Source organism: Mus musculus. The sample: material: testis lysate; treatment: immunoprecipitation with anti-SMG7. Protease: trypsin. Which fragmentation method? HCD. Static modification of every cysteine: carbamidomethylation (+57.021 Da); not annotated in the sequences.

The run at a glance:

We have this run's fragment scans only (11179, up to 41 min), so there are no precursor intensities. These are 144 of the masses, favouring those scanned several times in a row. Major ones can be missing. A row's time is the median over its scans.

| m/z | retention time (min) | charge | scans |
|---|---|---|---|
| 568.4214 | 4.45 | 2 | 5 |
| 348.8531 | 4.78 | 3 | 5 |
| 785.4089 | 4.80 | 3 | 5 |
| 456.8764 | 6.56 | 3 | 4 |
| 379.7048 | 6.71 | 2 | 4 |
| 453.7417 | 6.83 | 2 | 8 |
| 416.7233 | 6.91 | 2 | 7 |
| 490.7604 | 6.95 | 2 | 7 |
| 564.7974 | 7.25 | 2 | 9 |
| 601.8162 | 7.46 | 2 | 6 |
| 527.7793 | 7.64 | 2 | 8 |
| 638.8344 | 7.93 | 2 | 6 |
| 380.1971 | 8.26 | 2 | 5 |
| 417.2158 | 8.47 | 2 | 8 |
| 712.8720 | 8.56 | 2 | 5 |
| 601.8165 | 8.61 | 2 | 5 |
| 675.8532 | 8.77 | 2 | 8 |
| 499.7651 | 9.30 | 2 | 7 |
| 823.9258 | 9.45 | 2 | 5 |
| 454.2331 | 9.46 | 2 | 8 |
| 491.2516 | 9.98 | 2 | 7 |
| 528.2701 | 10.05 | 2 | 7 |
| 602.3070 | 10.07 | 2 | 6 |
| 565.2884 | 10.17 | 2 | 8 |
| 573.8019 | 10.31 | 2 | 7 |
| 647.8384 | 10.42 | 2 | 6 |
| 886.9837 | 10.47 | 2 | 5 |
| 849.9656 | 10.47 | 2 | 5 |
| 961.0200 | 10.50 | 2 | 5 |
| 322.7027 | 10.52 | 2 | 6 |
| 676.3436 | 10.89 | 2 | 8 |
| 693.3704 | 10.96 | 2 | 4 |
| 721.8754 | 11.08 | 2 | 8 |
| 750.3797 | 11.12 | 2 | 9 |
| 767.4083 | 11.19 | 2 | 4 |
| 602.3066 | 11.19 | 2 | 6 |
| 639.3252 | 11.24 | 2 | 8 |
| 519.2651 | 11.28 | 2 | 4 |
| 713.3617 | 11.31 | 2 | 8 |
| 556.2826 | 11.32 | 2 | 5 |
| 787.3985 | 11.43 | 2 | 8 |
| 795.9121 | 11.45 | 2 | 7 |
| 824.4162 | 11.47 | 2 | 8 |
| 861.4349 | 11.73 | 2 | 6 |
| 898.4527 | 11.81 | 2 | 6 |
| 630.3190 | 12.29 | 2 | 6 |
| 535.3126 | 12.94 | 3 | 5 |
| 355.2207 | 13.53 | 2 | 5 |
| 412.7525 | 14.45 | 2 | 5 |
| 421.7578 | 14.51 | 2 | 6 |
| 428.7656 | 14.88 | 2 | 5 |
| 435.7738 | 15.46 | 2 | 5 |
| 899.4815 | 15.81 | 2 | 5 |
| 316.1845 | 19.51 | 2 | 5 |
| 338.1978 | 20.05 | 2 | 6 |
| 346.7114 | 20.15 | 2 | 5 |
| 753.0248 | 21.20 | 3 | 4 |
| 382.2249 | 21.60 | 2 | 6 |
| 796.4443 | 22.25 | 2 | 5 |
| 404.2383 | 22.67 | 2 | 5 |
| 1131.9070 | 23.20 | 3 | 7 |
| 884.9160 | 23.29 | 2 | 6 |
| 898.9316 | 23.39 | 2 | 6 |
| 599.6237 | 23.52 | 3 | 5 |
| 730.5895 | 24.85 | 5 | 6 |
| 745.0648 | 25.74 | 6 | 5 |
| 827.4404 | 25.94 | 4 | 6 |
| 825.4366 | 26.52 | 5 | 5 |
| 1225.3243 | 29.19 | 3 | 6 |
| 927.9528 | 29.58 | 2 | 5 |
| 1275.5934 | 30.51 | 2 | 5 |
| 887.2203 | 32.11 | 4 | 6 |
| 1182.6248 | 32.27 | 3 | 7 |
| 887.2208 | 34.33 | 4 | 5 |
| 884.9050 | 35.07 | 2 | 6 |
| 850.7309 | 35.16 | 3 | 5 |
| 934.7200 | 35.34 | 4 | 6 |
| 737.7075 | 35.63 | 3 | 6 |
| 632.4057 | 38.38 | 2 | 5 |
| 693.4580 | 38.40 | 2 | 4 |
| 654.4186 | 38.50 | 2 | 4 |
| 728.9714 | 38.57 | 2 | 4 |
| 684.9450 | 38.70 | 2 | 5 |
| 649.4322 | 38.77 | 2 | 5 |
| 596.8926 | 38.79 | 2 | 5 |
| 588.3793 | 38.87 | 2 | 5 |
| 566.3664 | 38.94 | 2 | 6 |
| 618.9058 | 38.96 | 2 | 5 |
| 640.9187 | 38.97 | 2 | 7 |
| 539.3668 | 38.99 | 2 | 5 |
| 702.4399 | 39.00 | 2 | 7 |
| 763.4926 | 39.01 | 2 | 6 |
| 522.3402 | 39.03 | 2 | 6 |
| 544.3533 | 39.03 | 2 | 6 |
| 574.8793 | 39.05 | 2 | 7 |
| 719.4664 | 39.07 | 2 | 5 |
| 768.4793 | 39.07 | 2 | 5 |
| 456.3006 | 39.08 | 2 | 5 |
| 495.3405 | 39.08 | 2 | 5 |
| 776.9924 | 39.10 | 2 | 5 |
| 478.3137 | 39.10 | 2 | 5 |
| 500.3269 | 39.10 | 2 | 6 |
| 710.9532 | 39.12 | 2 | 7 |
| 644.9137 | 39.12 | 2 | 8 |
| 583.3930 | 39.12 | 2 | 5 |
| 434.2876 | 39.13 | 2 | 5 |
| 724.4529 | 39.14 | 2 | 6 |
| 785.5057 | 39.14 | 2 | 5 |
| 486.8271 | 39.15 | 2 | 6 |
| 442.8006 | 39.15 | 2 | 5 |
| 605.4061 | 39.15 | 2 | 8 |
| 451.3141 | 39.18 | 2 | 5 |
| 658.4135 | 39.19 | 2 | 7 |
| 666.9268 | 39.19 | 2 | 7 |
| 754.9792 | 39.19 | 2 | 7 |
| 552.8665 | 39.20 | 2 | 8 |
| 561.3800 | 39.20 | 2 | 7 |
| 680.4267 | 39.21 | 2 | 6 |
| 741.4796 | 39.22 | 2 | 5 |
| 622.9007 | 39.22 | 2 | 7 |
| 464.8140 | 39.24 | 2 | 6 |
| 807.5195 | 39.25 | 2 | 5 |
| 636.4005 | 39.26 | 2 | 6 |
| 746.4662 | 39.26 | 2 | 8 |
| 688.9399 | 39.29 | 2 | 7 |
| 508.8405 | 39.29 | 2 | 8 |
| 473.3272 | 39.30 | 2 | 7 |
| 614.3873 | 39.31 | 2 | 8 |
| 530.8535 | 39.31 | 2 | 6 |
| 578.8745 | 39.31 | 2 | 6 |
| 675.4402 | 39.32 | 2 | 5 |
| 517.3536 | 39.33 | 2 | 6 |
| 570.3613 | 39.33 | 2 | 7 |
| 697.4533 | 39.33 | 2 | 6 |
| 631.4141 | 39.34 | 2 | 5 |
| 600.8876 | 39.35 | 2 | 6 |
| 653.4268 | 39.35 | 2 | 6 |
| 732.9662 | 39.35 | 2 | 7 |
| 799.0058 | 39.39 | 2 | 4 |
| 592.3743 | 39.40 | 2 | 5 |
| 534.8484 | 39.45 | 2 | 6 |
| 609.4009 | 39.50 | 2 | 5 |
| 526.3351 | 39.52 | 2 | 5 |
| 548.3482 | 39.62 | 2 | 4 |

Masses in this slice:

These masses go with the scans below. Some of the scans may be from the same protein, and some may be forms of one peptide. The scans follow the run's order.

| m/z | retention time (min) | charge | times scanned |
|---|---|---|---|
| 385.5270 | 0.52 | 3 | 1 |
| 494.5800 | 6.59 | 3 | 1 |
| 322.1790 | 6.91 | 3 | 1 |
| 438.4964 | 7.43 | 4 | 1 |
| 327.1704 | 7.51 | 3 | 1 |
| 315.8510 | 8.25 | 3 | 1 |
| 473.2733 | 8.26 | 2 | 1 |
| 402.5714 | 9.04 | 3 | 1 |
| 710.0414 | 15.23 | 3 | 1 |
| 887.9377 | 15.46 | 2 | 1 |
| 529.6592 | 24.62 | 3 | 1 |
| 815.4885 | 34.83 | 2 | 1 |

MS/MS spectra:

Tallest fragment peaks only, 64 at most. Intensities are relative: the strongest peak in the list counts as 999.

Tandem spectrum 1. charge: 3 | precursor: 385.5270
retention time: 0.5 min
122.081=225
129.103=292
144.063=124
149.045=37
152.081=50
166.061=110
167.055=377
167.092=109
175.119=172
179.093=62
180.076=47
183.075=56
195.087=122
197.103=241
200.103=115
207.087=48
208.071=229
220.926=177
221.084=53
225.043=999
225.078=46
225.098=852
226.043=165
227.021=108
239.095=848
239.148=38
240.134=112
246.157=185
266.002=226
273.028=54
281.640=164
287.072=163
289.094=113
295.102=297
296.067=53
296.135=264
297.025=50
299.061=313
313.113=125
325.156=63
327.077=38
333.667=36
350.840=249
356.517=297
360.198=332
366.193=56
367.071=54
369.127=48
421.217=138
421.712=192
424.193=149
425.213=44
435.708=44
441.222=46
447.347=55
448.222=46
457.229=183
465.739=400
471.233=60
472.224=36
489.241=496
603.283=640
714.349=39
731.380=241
Interpretation: SHAQKNENAR
Probability correct: 0.99
Not ruled out: none close
Source protein: Myosin-9 (Myh9, Q8VDD5)
Peak labels:
y1	175.12
y2	246.16
y3	360.20
y4	489.24
y5	603.28
y6	731.38
y6^2+	366.19
y8^2+	465.74
y9^3+	356.52
b2	225.10
b3	296.14
b4	424.19
b6^2+	333.67
y4-H2O	471.23
y6-NH3	714.35
y7-H2O^2+	421.22
y7-NH3^2+	421.71
y8-NH3^2+	457.23
b2-H2O	207.09
b6-NH3^2+	325.16
a2	197.10
internal-AQ	200.10

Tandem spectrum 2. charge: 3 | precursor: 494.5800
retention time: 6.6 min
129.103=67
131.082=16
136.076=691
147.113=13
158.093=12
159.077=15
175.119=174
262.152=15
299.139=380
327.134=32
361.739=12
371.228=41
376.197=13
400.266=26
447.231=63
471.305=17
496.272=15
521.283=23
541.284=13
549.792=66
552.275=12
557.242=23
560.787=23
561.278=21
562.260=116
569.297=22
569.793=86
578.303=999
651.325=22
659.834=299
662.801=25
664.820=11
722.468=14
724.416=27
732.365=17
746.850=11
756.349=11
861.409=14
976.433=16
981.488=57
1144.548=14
Interpretation: YYGGGNEGGRAPKR
Probability correct: 0.99
Not ruled out: none close
Source protein: Heterogeneous nuclear ribonucleoprotein L (Hnrnpl, Q8R081)
Peak labels:
y1	175.12
y3	400.27
y4	471.31
y7^2+	371.23
y10^2+	521.28
y11^2+	549.79
y12^2+	578.30
y13^2+	659.83
b2	327.13
y1-NH3	158.09
y7-NH3	724.42
y11-NH3^2+	541.28
y12-H2O^2+	569.30
y12-NH3^2+	569.79
y13-NH3^2+	651.33
a2	299.14
Imm-Y	136.08

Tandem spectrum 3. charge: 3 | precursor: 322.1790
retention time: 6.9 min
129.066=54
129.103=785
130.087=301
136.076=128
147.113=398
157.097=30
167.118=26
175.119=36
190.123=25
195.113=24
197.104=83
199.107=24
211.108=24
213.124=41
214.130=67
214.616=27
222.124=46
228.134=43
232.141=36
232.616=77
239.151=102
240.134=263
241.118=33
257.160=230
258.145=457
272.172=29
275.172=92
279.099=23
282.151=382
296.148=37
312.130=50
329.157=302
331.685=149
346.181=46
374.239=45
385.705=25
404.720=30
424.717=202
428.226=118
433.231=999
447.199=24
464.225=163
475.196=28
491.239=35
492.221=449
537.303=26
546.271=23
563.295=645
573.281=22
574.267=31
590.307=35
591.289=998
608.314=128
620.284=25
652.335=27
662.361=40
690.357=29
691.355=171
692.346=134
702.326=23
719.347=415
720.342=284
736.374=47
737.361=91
Interpretation: VGRDYVQK
Probability correct: 0.99
Not ruled out: none close
Source protein: Myosin-9 (Myh9, Q8VDD5) (or a close relative)
Peak labels:
y1	147.11
y2	275.17
y3	374.24
y4	537.30
y5	652.34
y6^2+	404.72
y7^2+	433.23
b2	157.10
b4	428.23
b4^2+	214.62
b5	591.29
b5^2+	296.15
b6	690.36
y1-NH3	130.09
y2-H2O	257.16
y2-NH3	258.15
y7-NH3^2+	424.72
b5-H2O	573.28
b5-NH3	574.27
a2	129.10
a5	563.30
a6	662.36
internal-GR	214.13
internal-VQ	228.13
internal-DY	279.10
internal-GRD	329.16
internal-GRDY	492.22
Imm-Y	136.08

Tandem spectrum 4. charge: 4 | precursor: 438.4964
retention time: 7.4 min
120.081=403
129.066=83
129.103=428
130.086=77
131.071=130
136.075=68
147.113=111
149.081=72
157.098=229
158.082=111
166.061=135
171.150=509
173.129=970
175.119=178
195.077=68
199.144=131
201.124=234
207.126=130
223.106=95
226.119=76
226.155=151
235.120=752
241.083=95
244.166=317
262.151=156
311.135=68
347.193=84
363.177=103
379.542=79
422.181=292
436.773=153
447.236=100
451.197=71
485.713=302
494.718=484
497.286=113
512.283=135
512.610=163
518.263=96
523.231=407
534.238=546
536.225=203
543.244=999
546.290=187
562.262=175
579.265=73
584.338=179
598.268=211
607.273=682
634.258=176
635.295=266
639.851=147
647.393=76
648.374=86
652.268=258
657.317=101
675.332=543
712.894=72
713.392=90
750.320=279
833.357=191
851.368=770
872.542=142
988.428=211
Interpretation: VVQEQGTHPKFQKPK
Probability correct: 0.99
Not ruled out: none close
Source protein: Myosin-9 (Myh9, Q8VDD5)
Peak labels:
y1	147.11
y2	244.17
y5	647.39
y7	872.54
y7^2+	436.77
y10^2+	584.34
y11^2+	648.37
y12^2+	712.89
b2	199.14
y1-H2O	129.10
y1-NH3	130.09
y2-H2O	226.16
y11-NH3^2+	639.85
a2	171.15
Imm-F	120.08
y12^2+ M+1	713.39

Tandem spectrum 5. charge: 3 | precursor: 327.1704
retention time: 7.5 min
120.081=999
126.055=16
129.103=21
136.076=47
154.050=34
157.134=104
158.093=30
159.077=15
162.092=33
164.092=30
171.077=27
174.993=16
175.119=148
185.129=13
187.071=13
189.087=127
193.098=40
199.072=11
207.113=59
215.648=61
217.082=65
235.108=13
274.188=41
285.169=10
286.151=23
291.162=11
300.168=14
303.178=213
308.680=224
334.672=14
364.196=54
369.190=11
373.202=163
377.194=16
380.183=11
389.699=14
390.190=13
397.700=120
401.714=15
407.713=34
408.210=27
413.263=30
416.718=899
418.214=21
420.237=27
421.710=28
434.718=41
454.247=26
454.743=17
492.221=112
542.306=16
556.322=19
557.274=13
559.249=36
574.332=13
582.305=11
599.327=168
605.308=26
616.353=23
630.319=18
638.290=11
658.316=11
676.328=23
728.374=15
Interpretation: FSEGERVR
Probability correct: 0.99
Not ruled out: none close
Source protein: Myosin-9 (Myh9, Q8VDD5)
Peak labels:
y1	175.12
y2	274.19
y3^2+	215.65
y5	616.35
y5^2+	308.68
y6^2+	373.20
y7^2+	416.72
b2	235.11
y1-NH3	158.09
y3-NH3	413.26
y4-NH3	542.31
y5-NH3	599.33
y5-NH3^2+	300.17
y6-NH3	728.37
y6-H2O^2+	364.20
y7-H2O^2+	407.71
a2	207.11
internal-EG-CO	159.08
internal-EG	187.07
internal-SE-CO	189.09
internal-SE-H2O	199.07
internal-SE	217.08
internal-ER	286.15
Imm-F	120.08

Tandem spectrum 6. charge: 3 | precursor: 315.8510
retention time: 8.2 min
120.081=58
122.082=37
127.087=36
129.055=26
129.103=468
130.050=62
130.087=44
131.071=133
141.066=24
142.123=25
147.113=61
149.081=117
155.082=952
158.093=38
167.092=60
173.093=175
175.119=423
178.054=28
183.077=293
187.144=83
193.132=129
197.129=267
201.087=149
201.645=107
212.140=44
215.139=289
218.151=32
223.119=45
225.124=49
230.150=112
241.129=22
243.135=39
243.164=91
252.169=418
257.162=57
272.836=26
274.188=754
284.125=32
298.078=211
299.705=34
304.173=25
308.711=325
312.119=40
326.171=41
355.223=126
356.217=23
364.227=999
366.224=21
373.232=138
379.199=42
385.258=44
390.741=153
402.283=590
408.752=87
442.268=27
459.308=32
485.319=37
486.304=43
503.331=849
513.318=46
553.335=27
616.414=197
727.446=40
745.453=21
Interpretation: EAELTKVR
Probability correct: 0.99
Not ruled out: none close
Source protein: Myosin-9 (Myh9, Q8VDD5)
Peak labels:
y1	175.12
y2	274.19
y3	402.28
y3^2+	201.65
y4	503.33
y4^2+	252.17
y5	616.41
y5^2+	308.71
y6	745.45
y6^2+	373.23
y7^2+	408.75
y7^3+	272.84
b2	201.09
y1-NH3	158.09
y2-NH3	257.16
y3-NH3	385.26
y3-NH3^2+	193.13
y4-H2O	485.32
y4-NH3	486.30
y4-H2O^2+	243.16
y5-H2O^2+	299.71
y6-H2O	727.45
y6-H2O^2+	364.23
b2-H2O	183.08
b3-H2O	312.12
a2	173.09
internal-LT-CO	187.14
internal-LT-H2O	197.13
internal-TK-H2O	212.14
internal-LT	215.14
internal-EL-H2O	225.12
internal-TK	230.15
internal-EL	243.14

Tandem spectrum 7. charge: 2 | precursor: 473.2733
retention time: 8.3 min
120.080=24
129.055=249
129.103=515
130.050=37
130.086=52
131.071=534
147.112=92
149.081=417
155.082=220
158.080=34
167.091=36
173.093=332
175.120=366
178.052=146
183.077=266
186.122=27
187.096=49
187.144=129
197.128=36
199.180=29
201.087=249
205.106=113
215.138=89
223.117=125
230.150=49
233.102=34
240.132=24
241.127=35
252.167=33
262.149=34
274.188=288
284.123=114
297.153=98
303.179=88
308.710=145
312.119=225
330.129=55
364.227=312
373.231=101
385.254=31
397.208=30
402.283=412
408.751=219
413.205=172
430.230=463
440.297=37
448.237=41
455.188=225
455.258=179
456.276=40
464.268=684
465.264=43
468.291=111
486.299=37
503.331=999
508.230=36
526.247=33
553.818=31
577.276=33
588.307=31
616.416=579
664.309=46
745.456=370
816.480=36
The same neutral mass as scan 6, in a different charge state and at about the same time. Recurring here: that scan's y3, y4, y4^2+, y5, y5^2+, y6, y6^2+ and y7^2+.
Interpretation: EAELTKVR
Probability correct: 0.99
Not ruled out: none close
Source protein: Myosin-9 (Myh9, Q8VDD5)
Peak labels:
y1	175.12
y2	274.19
y3	402.28
y4	503.33
y4^2+	252.17
y5	616.42
y5^2+	308.71
y6	745.46
y6^2+	373.23
y7^2+	408.75
b2	201.09
b3	330.13
y3-NH3	385.25
y4-NH3	486.30
y6-H2O^2+	364.23
b2-H2O	183.08
b3-H2O	312.12
b5-H2O	526.25
a2	173.09
parent-H2O^2+	464.27
internal-LT-CO	187.14
internal-LT-H2O	197.13
internal-LT	215.14
internal-TK	230.15

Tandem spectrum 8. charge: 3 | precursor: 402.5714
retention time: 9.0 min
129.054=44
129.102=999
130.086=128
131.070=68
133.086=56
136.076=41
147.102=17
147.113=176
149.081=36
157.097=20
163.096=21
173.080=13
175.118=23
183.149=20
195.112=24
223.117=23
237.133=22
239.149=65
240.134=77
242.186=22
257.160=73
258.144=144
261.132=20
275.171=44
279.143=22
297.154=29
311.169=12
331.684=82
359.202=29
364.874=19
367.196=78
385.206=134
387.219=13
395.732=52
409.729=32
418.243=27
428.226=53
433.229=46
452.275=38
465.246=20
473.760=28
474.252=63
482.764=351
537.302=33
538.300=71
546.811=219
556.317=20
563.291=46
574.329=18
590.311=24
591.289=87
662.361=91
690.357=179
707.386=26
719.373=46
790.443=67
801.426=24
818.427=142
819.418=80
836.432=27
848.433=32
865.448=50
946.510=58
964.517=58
Compared with scan 3, this peptide measures about 241.18 Da heavier. The peaks in common include scan 3's y1, y2, y4 and y7^2+.
Interpretation: IKVGRDYVQK
Probability correct: 0.99
Not ruled out: none close
Source protein: Myosin-9 (Myh9, Q8VDD5) (or a close relative)
Peak labels:
y1	147.11
y2	275.17
y4	537.30
y7	865.45
y7^2+	433.23
y8	964.52
y8^2+	482.76
y9^2+	546.81
y9^3+	364.87
b2	242.19
y1-H2O	129.10
y1-NH3	130.09
y2-H2O	257.16
y2-NH3	258.14
y8-H2O	946.51
y8-H2O^2+	473.76
y8-NH3^2+	474.25
y9-NH3^2+	538.30
internal-VGRD	428.23
Imm-Y	136.08

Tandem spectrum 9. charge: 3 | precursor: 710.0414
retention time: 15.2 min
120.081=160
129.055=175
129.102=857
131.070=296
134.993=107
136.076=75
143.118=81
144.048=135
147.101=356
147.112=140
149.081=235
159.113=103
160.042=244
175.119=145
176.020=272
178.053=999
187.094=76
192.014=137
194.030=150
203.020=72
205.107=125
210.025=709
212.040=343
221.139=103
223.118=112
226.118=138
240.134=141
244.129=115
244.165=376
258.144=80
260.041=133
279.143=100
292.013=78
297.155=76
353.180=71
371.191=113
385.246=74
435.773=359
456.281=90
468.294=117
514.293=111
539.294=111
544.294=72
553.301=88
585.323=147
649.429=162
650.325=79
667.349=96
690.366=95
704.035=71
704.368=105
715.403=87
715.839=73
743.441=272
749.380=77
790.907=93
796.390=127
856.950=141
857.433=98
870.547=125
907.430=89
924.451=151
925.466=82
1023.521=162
Interpretation: ATDKSFVEKVVQEQGTHPK
Probability correct: 0.99
Not ruled out: none close
Source protein: Myosin-9 (Myh9, Q8VDD5)
Peak labels:
y1	147.11
y2	244.17
y5	539.29
y6	667.35
y7	796.39
y8	924.45
y9	1023.52
y12^2+	690.37
y15^2+	856.95
b7	749.38
b10^2+	553.30
y1-H2O	129.10
y8-NH3	907.43
b10-H2O^2+	544.29
parent-H2O^3+	704.04
parent-NH3^3+	704.37
Imm-F	120.08

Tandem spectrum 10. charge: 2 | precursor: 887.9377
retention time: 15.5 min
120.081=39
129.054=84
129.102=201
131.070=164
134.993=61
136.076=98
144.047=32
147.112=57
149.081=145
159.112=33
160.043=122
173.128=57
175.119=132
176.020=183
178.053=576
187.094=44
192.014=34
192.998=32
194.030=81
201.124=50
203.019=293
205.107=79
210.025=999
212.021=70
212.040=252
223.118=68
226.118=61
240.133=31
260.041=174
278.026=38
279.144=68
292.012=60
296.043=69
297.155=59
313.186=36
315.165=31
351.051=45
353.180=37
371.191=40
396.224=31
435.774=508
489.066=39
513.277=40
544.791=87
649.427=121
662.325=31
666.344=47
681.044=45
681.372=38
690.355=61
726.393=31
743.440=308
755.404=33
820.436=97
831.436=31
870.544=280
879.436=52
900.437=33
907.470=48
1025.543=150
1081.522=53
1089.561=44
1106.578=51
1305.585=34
Interpretation: ALQRPENATMFPQDR isolated at M+1
Probability correct: 0.35
Not ruled out: none close
Source protein: RNA-binding protein 44 (Rbm44, Q3V089), if the peptide is right
Peak labels:
y1	175.12
y5	662.33
y11	1305.59
b3	313.19
Imm-F	120.08

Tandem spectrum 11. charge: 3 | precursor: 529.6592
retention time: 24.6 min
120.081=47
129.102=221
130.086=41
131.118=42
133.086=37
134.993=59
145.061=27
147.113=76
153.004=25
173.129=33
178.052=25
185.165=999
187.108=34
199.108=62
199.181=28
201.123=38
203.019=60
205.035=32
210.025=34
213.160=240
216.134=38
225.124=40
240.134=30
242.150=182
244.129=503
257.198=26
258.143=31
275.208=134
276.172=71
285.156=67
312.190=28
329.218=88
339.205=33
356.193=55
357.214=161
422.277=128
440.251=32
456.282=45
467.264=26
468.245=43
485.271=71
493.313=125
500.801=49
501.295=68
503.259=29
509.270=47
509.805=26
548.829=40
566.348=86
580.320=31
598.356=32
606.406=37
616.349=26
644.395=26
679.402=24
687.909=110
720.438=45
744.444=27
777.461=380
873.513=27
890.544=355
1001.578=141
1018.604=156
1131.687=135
Interpretation: VISGVLQLGNIAFKK
Probability correct: 0.99
Not ruled out: none close
Source protein: Myosin-9 (Myh9, Q8VDD5)
Peak labels:
y1	147.11
y2	275.21
y3	422.28
y4	493.31
y6	720.44
y7	777.46
y8	890.54
y9	1018.60
y9^2+	509.81
y10	1131.69
y10^2+	566.35
y12^2+	644.40
y13^2+	687.91
y14^2+	744.44
b2	213.16
b4	357.21
b5	456.28
y1-H2O	129.10
y1-NH3	130.09
y2-H2O	257.20
y8-NH3	873.51
y9-NH3	1001.58
y9-NH3^2+	501.30
b4-H2O	339.21
a2	185.17
a4	329.22
internal-SG	145.06
internal-IS-CO	173.13
internal-IS	201.12
internal-ISG-H2O	240.13
internal-LQ	242.15
internal-SGV	244.13
internal-ISG	258.14
internal-FK	276.17
internal-LGN	285.16
internal-GNIA	356.19
Imm-F	120.08

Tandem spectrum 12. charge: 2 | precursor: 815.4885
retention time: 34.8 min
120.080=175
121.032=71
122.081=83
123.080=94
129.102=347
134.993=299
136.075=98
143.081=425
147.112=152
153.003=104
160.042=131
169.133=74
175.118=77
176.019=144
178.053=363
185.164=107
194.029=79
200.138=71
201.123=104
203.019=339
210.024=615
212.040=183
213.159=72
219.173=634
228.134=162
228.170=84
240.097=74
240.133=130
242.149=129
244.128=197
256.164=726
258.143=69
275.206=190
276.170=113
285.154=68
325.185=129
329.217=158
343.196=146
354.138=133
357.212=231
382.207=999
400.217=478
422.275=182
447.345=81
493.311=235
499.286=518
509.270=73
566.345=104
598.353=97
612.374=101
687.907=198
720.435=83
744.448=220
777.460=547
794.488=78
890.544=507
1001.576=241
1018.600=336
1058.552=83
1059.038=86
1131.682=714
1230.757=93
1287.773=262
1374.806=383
Against scan 11, the neutral mass is about 43.01 Da heavier. Recurring here: scan 11's y6, y7, y8, y9, y10, y10^2+, y13^2+ and y14^2+. Shifted by that mass: that scan's b2 to 256.16, b4 to 400.22, b5 to 499.29.
Interpretation: [Carbamyl]-VISGVLQLGNIAFKK
Probability correct: 0.90
Not ruled out: none close
Source protein: Myosin-9 (Myh9, Q8VDD5)
Peak labels:
y1	147.11
y2	275.21
y3	422.28
y4	493.31
y6	720.44
y7	777.46
y8	890.54
y9	1018.60
y10	1131.68
y10^2+	566.35
y11	1230.76
y12	1287.77
y13	1374.81
y13^2+	687.91
y14^2+	744.45
b1	143.08
b2	256.16
b3	343.20
b4	400.22
b5	499.29
b6	612.37
y1-H2O	129.10
y9-NH3	1001.58
b3-H2O	325.19
b4-H2O	382.21
a2	228.17
internal-VL-CO	185.16
internal-NI-CO	200.14
internal-IS	201.12
internal-VL	213.16
internal-NI	228.13
internal-ISG-H2O	240.13
internal-LQ	242.15
internal-SGV	244.13
internal-ISG	258.14
internal-FK	276.17
internal-LGN	285.15
internal-ISGV	357.21
Imm-F	120.08

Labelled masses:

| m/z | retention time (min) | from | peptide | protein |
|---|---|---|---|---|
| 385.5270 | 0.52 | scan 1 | SHAQKNENAR | Myh9 |
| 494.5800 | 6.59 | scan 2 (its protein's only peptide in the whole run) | YYGGGNEGGRAPKR | Hnrnpl (rests on one peptide) |
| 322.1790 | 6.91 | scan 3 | VGRDYVQK | Myh9 (or a close relative) |
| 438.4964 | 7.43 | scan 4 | VVQEQGTHPKFQKPK | Myh9 |
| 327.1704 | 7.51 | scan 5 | FSEGERVR | Myh9 |
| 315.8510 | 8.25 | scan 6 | EAELTKVR | Myh9 |
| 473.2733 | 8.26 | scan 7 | EAELTKVR | Myh9 |
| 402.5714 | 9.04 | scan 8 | IKVGRDYVQK | Myh9 (or a close relative) |
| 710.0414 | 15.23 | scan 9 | ATDKSFVEKVVQEQGTHPK | Myh9 |
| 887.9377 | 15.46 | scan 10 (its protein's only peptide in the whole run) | ALQRPENATMFPQDR isolated at M+1 (only a guess) | Rbm44, if the peptide is right (rests on one peptide) |
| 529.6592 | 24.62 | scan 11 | VISGVLQLGNIAFKK | Myh9 |
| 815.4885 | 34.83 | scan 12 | [Carbamyl]-VISGVLQLGNIAFKK | Myh9 |

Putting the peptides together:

- Scans 1, 3, 4, 5, 6, 7, 8, 9, 11 and 12: 8 peptides of Myosin-9 (Myh9, Q8VDD5). These scans cover residues 342-356, 394-403, 537-560, 851-858, 1261-1268 and 1771-1780 of its 1960 residues. 2 of the peptides could also come from a close relative.